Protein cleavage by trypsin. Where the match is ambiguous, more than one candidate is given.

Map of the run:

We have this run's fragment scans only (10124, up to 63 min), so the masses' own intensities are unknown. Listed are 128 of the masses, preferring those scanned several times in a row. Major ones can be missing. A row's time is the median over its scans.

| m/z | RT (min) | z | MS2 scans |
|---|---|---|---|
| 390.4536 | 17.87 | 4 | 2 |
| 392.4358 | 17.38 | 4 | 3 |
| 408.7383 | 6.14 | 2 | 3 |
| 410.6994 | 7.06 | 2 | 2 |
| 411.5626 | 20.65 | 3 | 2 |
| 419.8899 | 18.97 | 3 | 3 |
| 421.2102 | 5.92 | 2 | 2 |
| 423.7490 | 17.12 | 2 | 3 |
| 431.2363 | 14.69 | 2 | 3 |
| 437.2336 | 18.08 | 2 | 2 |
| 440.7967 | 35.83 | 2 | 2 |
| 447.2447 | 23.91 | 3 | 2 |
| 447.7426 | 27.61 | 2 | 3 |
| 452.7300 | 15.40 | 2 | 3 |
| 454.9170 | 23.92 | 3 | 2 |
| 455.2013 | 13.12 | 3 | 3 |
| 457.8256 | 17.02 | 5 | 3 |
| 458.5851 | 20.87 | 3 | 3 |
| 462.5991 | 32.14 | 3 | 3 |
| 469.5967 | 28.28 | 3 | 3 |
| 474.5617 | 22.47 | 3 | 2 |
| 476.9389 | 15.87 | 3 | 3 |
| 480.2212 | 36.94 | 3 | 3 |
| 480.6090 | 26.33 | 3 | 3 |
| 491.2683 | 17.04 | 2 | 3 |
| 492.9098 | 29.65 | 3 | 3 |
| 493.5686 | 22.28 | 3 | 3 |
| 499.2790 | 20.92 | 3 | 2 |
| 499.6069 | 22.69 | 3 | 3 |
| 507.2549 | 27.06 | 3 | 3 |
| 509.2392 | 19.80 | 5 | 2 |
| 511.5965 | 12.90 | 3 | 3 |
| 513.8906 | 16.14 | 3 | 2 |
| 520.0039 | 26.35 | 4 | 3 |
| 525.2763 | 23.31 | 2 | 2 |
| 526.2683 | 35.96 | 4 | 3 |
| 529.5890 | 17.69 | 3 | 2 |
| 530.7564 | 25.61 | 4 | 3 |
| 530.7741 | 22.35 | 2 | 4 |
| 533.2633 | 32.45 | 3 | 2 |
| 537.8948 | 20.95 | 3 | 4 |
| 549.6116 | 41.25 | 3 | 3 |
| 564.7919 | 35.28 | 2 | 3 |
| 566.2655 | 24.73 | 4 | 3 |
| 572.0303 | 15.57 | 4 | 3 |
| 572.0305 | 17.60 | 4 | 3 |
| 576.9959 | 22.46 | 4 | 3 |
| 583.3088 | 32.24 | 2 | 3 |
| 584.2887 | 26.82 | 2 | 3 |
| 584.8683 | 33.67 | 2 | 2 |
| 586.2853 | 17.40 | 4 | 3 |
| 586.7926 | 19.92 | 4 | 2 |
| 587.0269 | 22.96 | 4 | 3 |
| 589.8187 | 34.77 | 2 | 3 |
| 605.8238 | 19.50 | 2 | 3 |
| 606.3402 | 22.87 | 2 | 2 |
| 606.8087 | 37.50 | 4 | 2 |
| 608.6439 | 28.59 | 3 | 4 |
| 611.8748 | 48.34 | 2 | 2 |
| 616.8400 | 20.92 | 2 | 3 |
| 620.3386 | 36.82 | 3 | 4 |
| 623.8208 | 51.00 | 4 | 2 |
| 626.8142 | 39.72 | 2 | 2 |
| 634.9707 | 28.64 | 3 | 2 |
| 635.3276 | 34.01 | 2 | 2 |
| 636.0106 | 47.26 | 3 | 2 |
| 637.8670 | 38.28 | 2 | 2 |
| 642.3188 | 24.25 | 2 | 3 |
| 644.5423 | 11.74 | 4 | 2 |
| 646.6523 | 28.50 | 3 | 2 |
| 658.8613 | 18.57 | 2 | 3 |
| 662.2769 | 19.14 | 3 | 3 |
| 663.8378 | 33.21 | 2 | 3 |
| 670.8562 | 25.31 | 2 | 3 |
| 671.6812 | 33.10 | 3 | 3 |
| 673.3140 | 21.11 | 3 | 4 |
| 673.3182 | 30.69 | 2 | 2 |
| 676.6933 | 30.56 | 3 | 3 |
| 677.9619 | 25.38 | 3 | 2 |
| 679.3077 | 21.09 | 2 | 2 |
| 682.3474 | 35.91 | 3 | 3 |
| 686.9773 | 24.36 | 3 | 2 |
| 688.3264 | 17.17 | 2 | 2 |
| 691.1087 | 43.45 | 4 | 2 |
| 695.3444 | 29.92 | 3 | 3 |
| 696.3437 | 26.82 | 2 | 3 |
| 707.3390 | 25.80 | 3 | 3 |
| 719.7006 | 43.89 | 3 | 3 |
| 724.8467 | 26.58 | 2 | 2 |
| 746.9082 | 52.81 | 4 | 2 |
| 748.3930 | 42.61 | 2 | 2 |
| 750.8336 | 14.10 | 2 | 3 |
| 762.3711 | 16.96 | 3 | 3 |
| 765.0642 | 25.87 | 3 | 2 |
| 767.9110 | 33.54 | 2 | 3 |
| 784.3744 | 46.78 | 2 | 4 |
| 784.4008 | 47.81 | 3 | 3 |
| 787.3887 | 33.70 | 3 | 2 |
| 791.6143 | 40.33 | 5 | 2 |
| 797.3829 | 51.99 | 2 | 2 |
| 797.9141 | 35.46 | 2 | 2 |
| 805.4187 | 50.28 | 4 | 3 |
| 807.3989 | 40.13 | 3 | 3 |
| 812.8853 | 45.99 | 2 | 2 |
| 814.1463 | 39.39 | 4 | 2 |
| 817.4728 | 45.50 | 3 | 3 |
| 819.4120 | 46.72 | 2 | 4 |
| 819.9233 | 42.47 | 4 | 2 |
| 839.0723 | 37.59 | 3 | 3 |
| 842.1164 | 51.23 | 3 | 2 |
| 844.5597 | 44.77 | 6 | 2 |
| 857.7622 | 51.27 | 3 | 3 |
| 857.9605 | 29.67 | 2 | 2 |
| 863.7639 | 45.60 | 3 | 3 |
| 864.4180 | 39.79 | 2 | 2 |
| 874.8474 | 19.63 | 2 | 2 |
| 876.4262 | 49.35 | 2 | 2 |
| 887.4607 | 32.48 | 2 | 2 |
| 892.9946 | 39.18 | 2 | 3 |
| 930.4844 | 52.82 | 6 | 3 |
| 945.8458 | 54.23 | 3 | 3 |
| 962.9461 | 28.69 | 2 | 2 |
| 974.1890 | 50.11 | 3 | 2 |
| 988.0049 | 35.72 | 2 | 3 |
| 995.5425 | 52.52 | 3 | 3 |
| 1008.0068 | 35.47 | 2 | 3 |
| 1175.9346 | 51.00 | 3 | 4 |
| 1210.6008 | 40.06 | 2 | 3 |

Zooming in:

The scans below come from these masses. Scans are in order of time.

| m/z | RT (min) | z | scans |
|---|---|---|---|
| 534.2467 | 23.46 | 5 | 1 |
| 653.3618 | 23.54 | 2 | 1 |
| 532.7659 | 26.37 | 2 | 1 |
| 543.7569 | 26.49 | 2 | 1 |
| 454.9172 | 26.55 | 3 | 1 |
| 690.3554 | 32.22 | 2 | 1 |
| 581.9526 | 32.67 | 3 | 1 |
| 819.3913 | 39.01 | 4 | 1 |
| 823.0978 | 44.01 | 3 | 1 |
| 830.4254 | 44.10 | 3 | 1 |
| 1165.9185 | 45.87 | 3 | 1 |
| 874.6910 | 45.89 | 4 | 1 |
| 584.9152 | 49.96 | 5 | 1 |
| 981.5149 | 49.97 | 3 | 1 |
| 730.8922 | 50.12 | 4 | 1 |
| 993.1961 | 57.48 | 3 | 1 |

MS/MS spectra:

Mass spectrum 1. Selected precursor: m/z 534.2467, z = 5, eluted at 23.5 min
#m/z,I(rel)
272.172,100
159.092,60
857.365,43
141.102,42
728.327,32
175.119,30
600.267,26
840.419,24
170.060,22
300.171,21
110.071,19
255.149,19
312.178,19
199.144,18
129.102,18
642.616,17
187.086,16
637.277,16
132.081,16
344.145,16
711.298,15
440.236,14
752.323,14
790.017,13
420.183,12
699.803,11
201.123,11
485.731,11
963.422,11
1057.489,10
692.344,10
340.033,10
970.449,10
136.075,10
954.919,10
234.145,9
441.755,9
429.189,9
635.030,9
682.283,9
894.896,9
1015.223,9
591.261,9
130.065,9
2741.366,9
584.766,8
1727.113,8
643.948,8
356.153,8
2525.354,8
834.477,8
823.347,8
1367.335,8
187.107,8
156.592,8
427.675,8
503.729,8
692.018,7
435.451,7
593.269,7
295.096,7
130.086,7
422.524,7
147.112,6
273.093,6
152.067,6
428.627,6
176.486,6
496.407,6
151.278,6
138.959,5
Putative peptide: IWLDDVHC(cam)KGEEQSLEQC(cam)QHR, 0.98
Annotation: 272.172 [a2]; 159.092 [imm(W)]; 857.365 [y6]; 728.327 [y5]; 175.119 [y1]; 600.267 [y4]; 300.171 [b2]; 110.071 [imm(H)]; 312.178 [y2]; 642.616 [y15^3+]; 344.145 [internal LDD]; 711.298 [y5-NH3]; 440.236 [y3]; 752.323 [y18^3+]; 790.017 [y19^3+]; 420.183 [y6-H2O^2+]; 201.123 [internal SL]; 485.731 [y7^2+]; 963.422 [y15^2+]; 1057.489 [y8]; 970.449 [y7]; 429.189 [y6^2+]; 894.896 [y14^2+]; 584.766 [y9-NH3^2+]; 356.153 [y5-NH3^2+]; 156.592 [y2^2+]; 593.269 [y9^2+]

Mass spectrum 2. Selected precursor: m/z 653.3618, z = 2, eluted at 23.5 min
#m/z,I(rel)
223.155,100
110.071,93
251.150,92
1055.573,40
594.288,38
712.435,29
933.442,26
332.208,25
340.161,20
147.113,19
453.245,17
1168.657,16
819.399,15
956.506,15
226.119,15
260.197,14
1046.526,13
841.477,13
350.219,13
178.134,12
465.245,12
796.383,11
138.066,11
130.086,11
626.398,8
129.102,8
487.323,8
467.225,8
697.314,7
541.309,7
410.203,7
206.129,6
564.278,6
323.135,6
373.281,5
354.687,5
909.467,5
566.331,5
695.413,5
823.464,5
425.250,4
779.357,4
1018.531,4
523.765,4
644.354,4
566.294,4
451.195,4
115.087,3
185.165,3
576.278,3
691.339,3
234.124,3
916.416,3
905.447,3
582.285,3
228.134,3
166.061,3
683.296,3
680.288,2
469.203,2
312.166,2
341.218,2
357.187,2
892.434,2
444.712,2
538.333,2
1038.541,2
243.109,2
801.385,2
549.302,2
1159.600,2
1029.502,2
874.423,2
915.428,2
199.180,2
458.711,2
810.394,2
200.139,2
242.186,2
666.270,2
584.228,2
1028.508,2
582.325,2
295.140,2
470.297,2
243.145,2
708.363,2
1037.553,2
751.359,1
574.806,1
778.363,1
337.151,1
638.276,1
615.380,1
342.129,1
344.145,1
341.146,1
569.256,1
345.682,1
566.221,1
Putative peptide: HLVDEPQNLIK, 0.99
Annotation: 223.155 [a2]; 110.071 [imm(H)]; 251.150 [b2]; 1055.573 [y9]; 594.288 [b5]; 712.435 [y6]; 933.442 [b8]; 332.208 [b3-H2O]; 340.161 [internal PQN]; 147.113 [y1]; 453.245 [internal PQNL]; 1168.657 [y10]; 819.399 [b7]; 956.506 [y8]; 226.119 [internal PQ]; 260.197 [y2]; 1046.526 [b9]; 841.477 [y7]; 350.219 [b3]; 465.245 [b4]; 130.086 [y1-NH3]; 129.102 [y1-H2O]; 487.323 [y4]; 467.225 [b8^2+]; 410.203 [b7^2+]; 373.281 [y3]; 566.331 [internal PQNLI]; 695.413 [y6-NH3]; 823.464 [y7-H2O]; 1018.531 [a9]; 523.765 [b9^2+]; 644.354 [precursor-H2O^2+]; 566.294 [a5]; 576.278 [b5-H2O]; 691.339 [b6]; 916.416 [b8-NH3]; 905.447 [a8]; 228.134 [internal NL]; 469.203 [internal EPQN]; 341.218 [internal NLI]; 1038.541 [y9-NH3]; 243.109 [internal QN]; 801.385 [b7-H2O]; 1159.600 [b10]; 1029.502 [b9-NH3]; 915.428 [b8-H2O]; 458.711 [b8-NH3^2+]; 200.139 [internal NL-CO]; 242.186 [y2-H2O]; 1028.508 [b9-H2O]; 470.297 [y4-NH3]; 1037.553 [y9-H2O]; 615.380 [y5]; 342.129 [internal DEP]; 344.145 [internal VDE]

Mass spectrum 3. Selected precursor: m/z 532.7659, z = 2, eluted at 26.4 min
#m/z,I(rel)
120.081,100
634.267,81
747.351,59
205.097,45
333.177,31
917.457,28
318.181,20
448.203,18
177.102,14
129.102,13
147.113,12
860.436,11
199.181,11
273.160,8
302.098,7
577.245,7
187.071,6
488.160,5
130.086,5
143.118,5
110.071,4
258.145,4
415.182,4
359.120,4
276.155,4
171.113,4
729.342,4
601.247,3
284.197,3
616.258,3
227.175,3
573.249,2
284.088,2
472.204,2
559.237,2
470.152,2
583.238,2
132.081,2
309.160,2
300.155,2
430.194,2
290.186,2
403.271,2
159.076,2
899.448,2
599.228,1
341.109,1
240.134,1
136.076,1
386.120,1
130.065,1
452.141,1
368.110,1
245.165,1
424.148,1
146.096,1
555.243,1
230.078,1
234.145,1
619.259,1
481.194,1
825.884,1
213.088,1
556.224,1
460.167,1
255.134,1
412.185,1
Putative peptide: FGLLGEDGEK, 0.99
Annotation: 120.081 [imm(F)]; 634.267 [y6]; 747.351 [y7]; 205.097 [b2]; 333.177 [y3]; 917.457 [y9]; 318.181 [b3]; 448.203 [y4]; 177.102 [a2]; 129.102 [y1-H2O]; 147.113 [y1]; 860.436 [y8]; 199.181 [internal LL-CO]; 302.098 [internal GED]; 577.245 [y5]; 187.071 [internal GE]; 130.086 [y1-NH3]; 143.118 [internal GL-CO]; 258.145 [y2-H2O]; 415.182 [internal LGED]; 359.120 [internal GEDG]; 276.155 [y2]; 171.113 [internal GL]; 729.342 [y7-H2O]; 284.197 [internal GLL]; 616.258 [y6-H2O]; 227.175 [internal LL]; 284.088 [internal GED-H2O]; 559.237 [y5-H2O]; 300.155 [internal LGE]; 430.194 [y4-H2O]; 290.186 [a3]; 159.076 [internal GE-CO]; 899.448 [y9-H2O]

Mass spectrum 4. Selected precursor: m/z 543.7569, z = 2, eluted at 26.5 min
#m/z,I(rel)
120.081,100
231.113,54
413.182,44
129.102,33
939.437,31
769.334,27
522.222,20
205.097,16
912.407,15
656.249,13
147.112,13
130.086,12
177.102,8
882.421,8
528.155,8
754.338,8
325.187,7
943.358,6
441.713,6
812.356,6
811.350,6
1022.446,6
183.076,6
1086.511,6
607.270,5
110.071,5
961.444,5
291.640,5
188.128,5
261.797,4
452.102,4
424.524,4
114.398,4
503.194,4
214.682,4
Relative to scan 3, the neutral mass is about 21.98 Da heavier. The peaks in common include that scan's b2 and y1. Shifted by that mass: scan 3's y6 to 656.249, y7 to 769.334, y8 to 882.421, y9 to 939.437.
Putative peptide: FGLLGEDGEK + a sodium ion in place of a proton (+21.982 Da) (site open), 0.90
Annotation: 120.081 [imm(F)]; 129.102 [y1-H2O]; 939.437 [y9]; 769.334 [y7]; 205.097 [b2]; 656.249 [y6]; 147.112 [y1]; 130.086 [y1-NH3]; 177.102 [a2]; 882.421 [y8]; 754.338 [b7]; 441.713 [y8^2+]; 812.356 [b8 isotope]; 811.350 [b8]; 1086.511 [precursor]

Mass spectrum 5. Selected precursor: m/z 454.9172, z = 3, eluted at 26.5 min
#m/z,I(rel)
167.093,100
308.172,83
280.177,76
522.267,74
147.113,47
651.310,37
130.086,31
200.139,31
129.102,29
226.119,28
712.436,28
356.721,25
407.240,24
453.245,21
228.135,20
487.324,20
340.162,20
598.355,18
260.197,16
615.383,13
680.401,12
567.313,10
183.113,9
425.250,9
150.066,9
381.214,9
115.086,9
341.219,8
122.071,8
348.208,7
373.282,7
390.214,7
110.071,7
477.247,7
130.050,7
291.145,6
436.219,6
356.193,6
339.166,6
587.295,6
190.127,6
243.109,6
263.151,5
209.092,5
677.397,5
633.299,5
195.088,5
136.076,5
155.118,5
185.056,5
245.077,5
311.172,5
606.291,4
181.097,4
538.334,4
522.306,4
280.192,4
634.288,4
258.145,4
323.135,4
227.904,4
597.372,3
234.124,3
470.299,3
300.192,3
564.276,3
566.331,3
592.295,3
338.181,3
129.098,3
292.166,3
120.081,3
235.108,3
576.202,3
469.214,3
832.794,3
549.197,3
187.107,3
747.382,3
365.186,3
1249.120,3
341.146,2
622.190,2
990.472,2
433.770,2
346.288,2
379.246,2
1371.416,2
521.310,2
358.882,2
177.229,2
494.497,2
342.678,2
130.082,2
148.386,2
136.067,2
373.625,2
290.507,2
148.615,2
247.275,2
Putative peptide: H(cam)LVDEPQNLIK, 0.45; alternatively (cam)-HLVDEPQNLIK, 0.45
Annotation (first sequence): 167.093 [a1]; 308.172 [b2]; 280.177 [a2]; 522.267 [b4]; 147.113 [y1]; 651.310 [b5]; 130.086 [y1-NH3]; 200.139 [internal NL-CO]; 129.102 [y1-H2O]; 226.119 [internal PQ]; 712.436 [y6]; 356.721 [y6^2+]; 407.240 [b3]; 453.245 [internal PQNL]; 228.135 [internal NL]; 487.324 [y4]; 340.162 [internal PQN]; 598.355 [y5-NH3]; 260.197 [y2]; 615.383 [y5]; 341.219 [internal NLI]; 348.208 [y6-NH3^2+]; 373.282 [y3]; 110.071 [imm(H)]; 356.193 [internal QNL]; 243.109 [internal QN]; 633.299 [b5-H2O]; 245.077 [internal DE]; 470.299 [y4-NH3]; 566.331 [internal PQNLI]; 990.472 [b8]; 379.246 [a3]

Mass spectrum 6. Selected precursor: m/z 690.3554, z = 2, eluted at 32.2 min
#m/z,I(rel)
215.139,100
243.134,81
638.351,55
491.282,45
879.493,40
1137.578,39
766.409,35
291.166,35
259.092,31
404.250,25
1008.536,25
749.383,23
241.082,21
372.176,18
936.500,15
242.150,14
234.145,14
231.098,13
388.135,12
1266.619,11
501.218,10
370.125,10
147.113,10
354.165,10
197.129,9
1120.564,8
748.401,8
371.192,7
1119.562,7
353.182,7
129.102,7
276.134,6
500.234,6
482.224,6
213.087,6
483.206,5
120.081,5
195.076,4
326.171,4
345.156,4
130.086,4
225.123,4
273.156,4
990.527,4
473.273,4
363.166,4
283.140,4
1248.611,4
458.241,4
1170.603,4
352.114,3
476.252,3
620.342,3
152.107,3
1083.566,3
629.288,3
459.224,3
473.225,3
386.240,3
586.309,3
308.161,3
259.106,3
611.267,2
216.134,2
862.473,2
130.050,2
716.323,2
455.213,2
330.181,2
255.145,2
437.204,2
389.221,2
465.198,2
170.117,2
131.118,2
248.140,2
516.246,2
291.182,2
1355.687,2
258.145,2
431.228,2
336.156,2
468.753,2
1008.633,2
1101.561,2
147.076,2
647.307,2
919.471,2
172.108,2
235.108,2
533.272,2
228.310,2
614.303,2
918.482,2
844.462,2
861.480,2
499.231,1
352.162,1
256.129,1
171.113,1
Putative peptide: LEEELQFSLGSK, 0.99
Annotation: 215.139 [a2]; 243.134 [b2]; 638.351 [y6]; 491.282 [y5]; 879.493 [y8]; 1137.578 [y10]; 766.409 [y7]; 291.166 [y3]; 259.092 [internal EE]; 404.250 [y4]; 1008.536 [y9]; 749.383 [y7-NH3]; 241.082 [internal EE-H2O]; 372.176 [b3]; 242.150 [internal LQ]; 234.145 [y2]; 231.098 [internal EE-CO]; 388.135 [internal EEE]; 1266.619 [y11]; 501.218 [b4]; 370.125 [internal EEE-H2O]; 147.113 [y1]; 354.165 [b3-H2O]; 1120.564 [y10-H2O isotope]; 748.401 [y7-H2O]; 371.192 [internal ELQ]; 1119.562 [y10-H2O]; 353.182 [internal ELQ-H2O]; 129.102 [y1-H2O]; 276.134 [internal QF]; 500.234 [internal EELQ]; 483.206 [b4-H2O]; 120.081 [imm(F)]; 345.156 [internal QFS-H2O]; 130.086 [y1-NH3]; 225.123 [b2-H2O]; 273.156 [y3-H2O]; 990.527 [y9-H2O]; 473.273 [y5-H2O]; 363.166 [internal QFS]; 1248.611 [y11-H2O]; 476.252 [internal LQFS]; 620.342 [y6-H2O]; 473.225 [a4]; 386.240 [y4-H2O]; 586.309 [a5]; 216.134 [y2-H2O]; 862.473 [y8-NH3]; 389.221 [internal LQF]; 248.140 [internal QF-CO]; 258.145 [internal SLG]; 235.108 [internal FS]; 614.303 [b5]; 861.480 [y8-H2O]; 171.113 [internal LG]

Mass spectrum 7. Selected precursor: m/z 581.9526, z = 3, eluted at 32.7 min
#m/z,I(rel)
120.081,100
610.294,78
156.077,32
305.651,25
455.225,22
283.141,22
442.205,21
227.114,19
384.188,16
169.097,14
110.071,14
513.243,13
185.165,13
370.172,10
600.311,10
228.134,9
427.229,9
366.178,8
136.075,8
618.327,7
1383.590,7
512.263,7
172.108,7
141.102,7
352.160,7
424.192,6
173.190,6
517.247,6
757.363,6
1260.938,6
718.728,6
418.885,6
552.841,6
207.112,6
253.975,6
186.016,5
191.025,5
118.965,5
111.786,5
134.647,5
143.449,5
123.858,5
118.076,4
Putative peptide: VGLNFSPGQSFPASQAH, 0.90
Annotation: 120.081 [imm(F)]; 610.294 [y6]; 156.077 [y1]; 305.651 [y6^2+]; 455.225 [internal PASQA]; 283.141 [internal PGQ]; 442.205 [y4]; 227.114 [y2]; 384.188 [internal PASQ]; 169.097 [internal PA]; 110.071 [imm(H)]; 513.243 [y5]; 370.172 [internal SPGQ]; 600.311 [b6-H2O]; 228.134 [internal LN]; 618.327 [b6]; 141.102 [internal PA-CO]; 424.192 [y4-H2O]; 757.363 [y7]

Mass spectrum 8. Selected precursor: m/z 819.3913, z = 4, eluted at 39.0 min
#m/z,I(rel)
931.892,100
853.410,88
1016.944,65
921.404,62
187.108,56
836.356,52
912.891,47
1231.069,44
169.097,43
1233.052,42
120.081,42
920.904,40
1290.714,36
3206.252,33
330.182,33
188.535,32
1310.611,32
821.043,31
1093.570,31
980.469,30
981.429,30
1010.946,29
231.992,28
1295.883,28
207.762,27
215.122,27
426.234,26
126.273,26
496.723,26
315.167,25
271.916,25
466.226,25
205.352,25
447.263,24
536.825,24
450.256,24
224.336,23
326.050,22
Putative peptide: VSVQLEASPAFLAVPEKEQETYC(cam)IC(cam)GNGR with a sodium ion in place of a proton (+21.982 Da) (unlocalised), 0.40; alternatively none of these, 0.60
Annotation: 931.892 [y15^2+]; 1016.944 [y17^2+]; 187.108 [b2]; 836.356 [y7]; 1231.069 [y21^2+]; 169.097 [b2-H2O]; 120.081 [imm(F)]; 821.043 [y21^3+]; 981.429 [y16^2+]; 315.167 [internal SVQ]

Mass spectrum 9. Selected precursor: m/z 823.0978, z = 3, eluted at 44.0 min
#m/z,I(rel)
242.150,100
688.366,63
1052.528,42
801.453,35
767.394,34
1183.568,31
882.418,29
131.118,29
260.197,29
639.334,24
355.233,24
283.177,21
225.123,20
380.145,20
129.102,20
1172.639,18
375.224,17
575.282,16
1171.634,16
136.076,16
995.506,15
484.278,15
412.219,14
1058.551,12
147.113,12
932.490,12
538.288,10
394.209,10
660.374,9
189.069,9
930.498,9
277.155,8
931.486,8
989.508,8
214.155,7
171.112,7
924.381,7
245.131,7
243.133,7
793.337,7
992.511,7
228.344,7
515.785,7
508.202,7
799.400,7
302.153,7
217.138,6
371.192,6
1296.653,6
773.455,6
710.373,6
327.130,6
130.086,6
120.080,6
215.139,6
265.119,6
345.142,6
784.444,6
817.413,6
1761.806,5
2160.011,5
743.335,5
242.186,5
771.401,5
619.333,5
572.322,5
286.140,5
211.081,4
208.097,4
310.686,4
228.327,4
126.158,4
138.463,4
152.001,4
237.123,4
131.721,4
Putative peptide: LQLEPGKEYLIMGLDGATYDLK, 0.99
Annotation: 242.150 [b2]; 688.366 [internal PGKEYL]; 1052.528 [y10]; 767.394 [y7]; 1183.568 [y11]; 882.418 [y8]; 260.197 [y2]; 639.334 [y5]; 355.233 [b3]; 283.177 [internal PGK]; 225.123 [b2-NH3]; 380.145 [internal TYD]; 129.102 [y1-H2O]; 1172.639 [b10 isotope]; 375.224 [y3]; 575.282 [internal PGKEY]; 1171.634 [b10]; 136.076 [imm(Y)]; 995.506 [y9]; 484.278 [b4]; 412.219 [internal EPGK]; 1058.551 [b9]; 147.113 [y1]; 538.288 [y4]; 189.069 [internal MG]; 277.155 [internal YL]; 214.155 [a2]; 171.112 [internal GL]; 245.131 [internal IM]; 243.133 [internal LE]; 992.511 [y18^2+]; 302.153 [internal IMG]; 217.138 [internal IM-CO]; 371.192 [internal QLE]; 1296.653 [y12]; 710.373 [y6]; 130.086 [y1-NH3]; 215.139 [internal LE-CO]; 265.119 [internal TY]; 345.142 [internal DGAT]; 242.186 [y2-H2O]; 286.140 [internal GLD]; 237.123 [internal TY-CO]

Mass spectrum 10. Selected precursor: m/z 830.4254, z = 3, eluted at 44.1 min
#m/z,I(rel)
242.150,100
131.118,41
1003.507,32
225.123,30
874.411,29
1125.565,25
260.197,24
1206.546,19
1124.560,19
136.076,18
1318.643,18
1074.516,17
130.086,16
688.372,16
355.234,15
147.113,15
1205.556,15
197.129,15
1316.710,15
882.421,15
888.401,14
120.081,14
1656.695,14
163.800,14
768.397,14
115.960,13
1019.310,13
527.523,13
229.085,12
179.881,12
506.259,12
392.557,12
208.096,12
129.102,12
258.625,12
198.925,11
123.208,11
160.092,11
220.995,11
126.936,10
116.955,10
Putative peptide: LQLEPGKEYLIMGLDGATYDLK and a sodium ion in place of a proton (+21.982 Da), position not fixed by the fragments, 0.40; alternatively none of these, 0.60
Annotation: 242.150 [b2]; 1003.507 [y18^2+]; 225.123 [b2-NH3]; 260.197 [y2]; 1124.560 [y20^2+]; 136.076 [imm(Y)]; 1318.643 [y12]; 1074.516 [y10]; 130.086 [y1-NH3]; 688.372 [internal PGKEYL]; 355.234 [b3]; 147.113 [y1]; 1205.556 [y11]; 129.102 [y1-H2O]

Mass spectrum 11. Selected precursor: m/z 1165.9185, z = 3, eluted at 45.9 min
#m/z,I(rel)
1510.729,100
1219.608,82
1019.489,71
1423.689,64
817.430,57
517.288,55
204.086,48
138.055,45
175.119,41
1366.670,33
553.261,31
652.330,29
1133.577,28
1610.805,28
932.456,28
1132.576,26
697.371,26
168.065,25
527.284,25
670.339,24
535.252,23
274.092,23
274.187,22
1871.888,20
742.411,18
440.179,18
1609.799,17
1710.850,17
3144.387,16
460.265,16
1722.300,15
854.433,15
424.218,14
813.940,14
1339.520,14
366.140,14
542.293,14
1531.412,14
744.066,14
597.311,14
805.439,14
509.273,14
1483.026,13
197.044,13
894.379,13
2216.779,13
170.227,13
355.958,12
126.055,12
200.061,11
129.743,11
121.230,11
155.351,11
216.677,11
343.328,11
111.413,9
Putative peptide: ESGPSLVKPSQTLSLTC(cam)TVSGFSLSDNSVGWVR, 0.90
Annotation: 1510.729 [y14]; 1219.608 [y11]; 1019.489 [y9]; 1423.689 [y13]; 817.430 [y7]; 517.288 [y4]; 175.119 [y1]; 1366.670 [y12]; 553.261 [b6-H2O]; 652.330 [b7-H2O]; 1133.577 [y10 isotope]; 1610.805 [y15 isotope]; 932.456 [y8]; 1132.576 [y10]; 697.371 [b14-H2O^2+]; 527.284 [internal PSQTL]; 670.339 [b7]; 274.187 [y2]; 440.179 [b5-H2O]; 1609.799 [y15]; 1710.850 [y16]; 460.265 [y3]; 597.311 [b12-H2O^2+]

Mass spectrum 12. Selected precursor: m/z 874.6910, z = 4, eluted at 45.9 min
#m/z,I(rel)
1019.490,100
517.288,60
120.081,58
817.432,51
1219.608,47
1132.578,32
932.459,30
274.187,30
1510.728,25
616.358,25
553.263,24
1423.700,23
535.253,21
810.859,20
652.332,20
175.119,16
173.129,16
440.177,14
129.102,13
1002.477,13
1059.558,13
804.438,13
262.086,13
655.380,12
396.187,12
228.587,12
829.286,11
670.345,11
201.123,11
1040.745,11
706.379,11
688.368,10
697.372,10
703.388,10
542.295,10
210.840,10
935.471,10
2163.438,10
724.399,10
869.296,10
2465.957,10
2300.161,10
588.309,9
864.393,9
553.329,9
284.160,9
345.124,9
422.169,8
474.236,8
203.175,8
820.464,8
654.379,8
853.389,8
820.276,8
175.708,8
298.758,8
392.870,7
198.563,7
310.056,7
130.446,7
The same neutral mass as scan 11, in a different charge state and at about the same time. Recurring here: that scan's y4, y7, y8, y9, y10, y11, y13 and y14.
Putative peptide: ESGPSLVKPSQTLSLTC(cam)TVSGFSLSDNSVGWVR, 0.90
Annotation: 1019.490 [y9]; 517.288 [y4]; 120.081 [imm(F)]; 817.432 [y7]; 1219.608 [y11]; 1132.578 [y10]; 932.459 [y8]; 274.187 [y2]; 1510.728 [y14]; 616.358 [y5]; 553.263 [b6-H2O]; 1423.700 [y13]; 652.332 [b7-H2O]; 175.119 [y1]; 173.129 [internal SL-CO]; 440.177 [b5-H2O]; 804.438 [b16-H2O^2+]; 262.086 [internal TC(cam)]; 670.345 [b7]; 201.123 [internal SL]; 706.379 [b14^2+]; 697.372 [b14-H2O^2+]; 703.388 [y6]; 935.471 [b18-NH3^2+]

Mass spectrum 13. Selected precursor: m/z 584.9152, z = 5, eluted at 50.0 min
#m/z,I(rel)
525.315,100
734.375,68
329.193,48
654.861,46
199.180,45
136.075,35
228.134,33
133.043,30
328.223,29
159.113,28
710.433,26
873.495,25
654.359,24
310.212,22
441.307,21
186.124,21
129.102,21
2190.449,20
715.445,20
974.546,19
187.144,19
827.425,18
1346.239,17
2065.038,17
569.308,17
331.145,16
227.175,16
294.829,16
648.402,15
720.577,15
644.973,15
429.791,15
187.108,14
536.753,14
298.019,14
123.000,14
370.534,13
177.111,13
Putative peptide: IITILEEEVQVSVC(cam)GLYTYGKPVPGR, 0.90
Annotation: 525.315 [y5]; 734.375 [y13^2+]; 329.193 [y3]; 199.180 [a2]; 136.075 [imm(Y)]; 228.134 [internal VQ]; 133.043 [imm(C(cam))]; 328.223 [b3]; 159.113 [internal VS-CO]; 710.433 [y7]; 873.495 [y8]; 654.359 [y12^2+]; 310.212 [b3-H2O]; 441.307 [b4]; 186.124 [internal GK]; 974.546 [y9]; 827.425 [y15^2+]; 569.308 [y10^2+]; 331.145 [internal C(cam)GL]; 227.175 [b2]; 187.108 [internal VS]

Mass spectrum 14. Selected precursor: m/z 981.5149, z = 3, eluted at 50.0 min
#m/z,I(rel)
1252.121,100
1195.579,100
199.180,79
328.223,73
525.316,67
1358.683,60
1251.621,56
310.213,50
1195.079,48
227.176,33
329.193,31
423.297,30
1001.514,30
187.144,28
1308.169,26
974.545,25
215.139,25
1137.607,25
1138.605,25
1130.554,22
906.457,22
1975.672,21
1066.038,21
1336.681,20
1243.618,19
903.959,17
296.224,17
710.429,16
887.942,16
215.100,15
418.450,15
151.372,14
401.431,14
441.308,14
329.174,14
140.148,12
Putative peptide: none found

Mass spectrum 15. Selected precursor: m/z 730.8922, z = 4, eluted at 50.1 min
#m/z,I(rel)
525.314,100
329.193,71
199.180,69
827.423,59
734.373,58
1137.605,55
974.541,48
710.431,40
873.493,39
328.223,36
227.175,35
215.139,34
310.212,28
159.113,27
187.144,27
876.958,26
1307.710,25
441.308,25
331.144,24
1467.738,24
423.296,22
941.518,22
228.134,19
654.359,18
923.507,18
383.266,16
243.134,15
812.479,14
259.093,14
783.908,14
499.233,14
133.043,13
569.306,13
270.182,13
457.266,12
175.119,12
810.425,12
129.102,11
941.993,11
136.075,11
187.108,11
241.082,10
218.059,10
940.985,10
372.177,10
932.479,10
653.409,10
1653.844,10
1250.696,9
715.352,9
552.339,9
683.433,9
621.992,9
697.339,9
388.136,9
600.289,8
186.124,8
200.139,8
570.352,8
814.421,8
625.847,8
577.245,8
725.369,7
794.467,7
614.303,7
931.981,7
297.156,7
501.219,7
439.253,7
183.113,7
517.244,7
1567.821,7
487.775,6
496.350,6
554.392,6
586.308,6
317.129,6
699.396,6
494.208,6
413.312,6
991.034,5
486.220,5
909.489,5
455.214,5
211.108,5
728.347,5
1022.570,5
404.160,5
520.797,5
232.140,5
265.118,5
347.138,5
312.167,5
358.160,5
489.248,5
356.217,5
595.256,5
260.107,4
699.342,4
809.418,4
Same neutral mass as scan 13, in a different charge state and at about the same time. The peaks in common include that scan's y5, y7, y8, y9, y10^2+, y12^2+, y13^2+ and y15^2+.
Putative peptide: IITILEEEVQVSVC(cam)GLYTYGKPVPGR, 0.99
Annotation: 525.314 [y5]; 329.193 [y3]; 199.180 [a2]; 827.423 [y15^2+]; 734.373 [y13^2+]; 1137.605 [y10]; 974.541 [y9]; 710.431 [y7]; 873.493 [y8]; 328.223 [b3]; 227.175 [b2]; 215.139 [internal IT]; 310.212 [b3-H2O]; 159.113 [internal VS-CO]; 187.144 [internal IT-CO]; 876.958 [y16^2+]; 1307.710 [y12]; 441.308 [b4]; 331.144 [internal C(cam)GL]; 1467.738 [y13]; 423.296 [b4-H2O]; 941.518 [b8]; 228.134 [internal VQ]; 654.359 [y12^2+]; 923.507 [b8-H2O]; 243.134 [internal LE]; 812.479 [b7]; 259.093 [internal EE]; 783.908 [y14^2+]; 133.043 [imm(C(cam))]; 569.306 [y10^2+]; 457.266 [internal TILE]; 175.119 [y1]; 136.075 [imm(Y)]; 187.108 [internal VS]; 241.082 [internal EE-H2O]; 218.059 [internal C(cam)G]; 940.985 [y17^2+]; 372.177 [internal LEE]; 932.479 [y17-NH3^2+]; 653.409 [y6]; 1653.844 [y15]; 1250.696 [y11]; 683.433 [b6]; 388.136 [internal EEE]; 186.124 [internal GK]; 200.139 [internal VQ-CO]; 625.847 [y11^2+]; 725.369 [y13-H2O^2+]; 794.467 [b7-H2O]; 931.981 [y17-H2O^2+]; 501.219 [internal LEEE]; 487.775 [y9^2+]; 554.392 [b5]; 317.129 [internal VC(cam)G]; 494.208 [internal C(cam)GLY]; 413.312 [a4]; 486.220 [internal EEVQ]; 1022.570 [b9-H2O]; 404.160 [internal SVC(cam)G]; 232.140 [y2]; 265.118 [internal YT]; 347.138 [internal SVC(cam)]; 312.167 [y3-NH3]; 358.160 [internal EEV]; 356.217 [internal ILE]; 260.107 [internal VC(cam)]

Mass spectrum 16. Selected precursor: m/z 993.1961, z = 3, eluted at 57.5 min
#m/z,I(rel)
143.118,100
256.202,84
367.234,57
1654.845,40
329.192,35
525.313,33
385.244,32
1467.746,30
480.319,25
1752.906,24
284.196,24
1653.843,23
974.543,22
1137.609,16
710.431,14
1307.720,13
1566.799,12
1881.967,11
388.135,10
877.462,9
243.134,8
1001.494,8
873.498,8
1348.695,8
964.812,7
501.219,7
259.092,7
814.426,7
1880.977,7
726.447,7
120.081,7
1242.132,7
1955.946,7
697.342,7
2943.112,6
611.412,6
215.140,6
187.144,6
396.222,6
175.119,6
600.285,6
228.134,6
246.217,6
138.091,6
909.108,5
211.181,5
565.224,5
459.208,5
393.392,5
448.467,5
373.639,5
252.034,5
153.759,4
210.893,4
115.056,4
Relative to scan 15, the neutral mass is about 57.03 Da heavier. Shared peaks include scan 15's y5, y7, y8, y9, y10, y12, y13 and y15. Shifted by that mass: scan 15's b2 to 284.196, b3 to 385.244, b5 to 611.412.
Putative peptide: (cam)-IITILEEEVQVSVC(cam)GLYTYGKPVPGR, 0.70; alternatively none of these, 0.30
Annotation: 143.118 [a1]; 256.202 [a2]; 367.234 [b3-H2O]; 1654.845 [y15 isotope]; 329.192 [y3]; 525.313 [y5]; 385.244 [b3]; 1467.746 [y13]; 480.319 [b4-H2O]; 1752.906 [y16]; 284.196 [b2]; 1653.843 [y15]; 974.543 [y9]; 1137.609 [y10]; 710.431 [y7]; 1307.720 [y12]; 1566.799 [y14]; 1881.967 [y17 isotope]; 388.135 [internal EEE]; 243.134 [internal LE]; 873.498 [y8]; 501.219 [internal LEEE]; 259.092 [internal EE]; 1880.977 [y17]; 611.412 [b5]; 215.140 [internal IT]; 187.144 [internal IT-CO]; 175.119 [y1]; 228.134 [internal VQ]

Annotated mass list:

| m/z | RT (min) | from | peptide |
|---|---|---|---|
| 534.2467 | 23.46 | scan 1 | IWLDDVHC(cam)KGEEQSLEQC(cam)QHR |
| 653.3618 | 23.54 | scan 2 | HLVDEPQNLIK |
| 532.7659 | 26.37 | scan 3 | FGLLGEDGEK |
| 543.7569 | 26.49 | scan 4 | FGLLGEDGEK + a sodium ion in place of a proton (+21.982 Da) (site open) |
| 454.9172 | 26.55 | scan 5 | H(cam)LVDEPQNLIK (site uncertain) |
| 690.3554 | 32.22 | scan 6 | LEEELQFSLGSK |
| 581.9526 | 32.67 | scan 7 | VGLNFSPGQSFPASQAH |
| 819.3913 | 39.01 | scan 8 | VSVQLEASPAFLAVPEKEQETYC(cam)IC(cam)GNGR with a sodium ion in place of a proton (+21.982 Da) (unlocalised) (only a guess) |
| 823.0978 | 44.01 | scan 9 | LQLEPGKEYLIMGLDGATYDLK |
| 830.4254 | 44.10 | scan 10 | LQLEPGKEYLIMGLDGATYDLK plus a sodium ion in place of a proton (+21.982 Da), site not determined (only a guess) |
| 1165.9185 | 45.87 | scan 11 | ESGPSLVKPSQTLSLTC(cam)TVSGFSLSDNSVGWVR |
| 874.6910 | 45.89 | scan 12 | ESGPSLVKPSQTLSLTC(cam)TVSGFSLSDNSVGWVR |
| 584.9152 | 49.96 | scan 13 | IITILEEEVQVSVC(cam)GLYTYGKPVPGR |
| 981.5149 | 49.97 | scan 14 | not assigned |
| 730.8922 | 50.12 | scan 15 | IITILEEEVQVSVC(cam)GLYTYGKPVPGR |
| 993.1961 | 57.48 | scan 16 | (cam)-IITILEEEVQVSVC(cam)GLYTYGKPVPGR (uncertain) |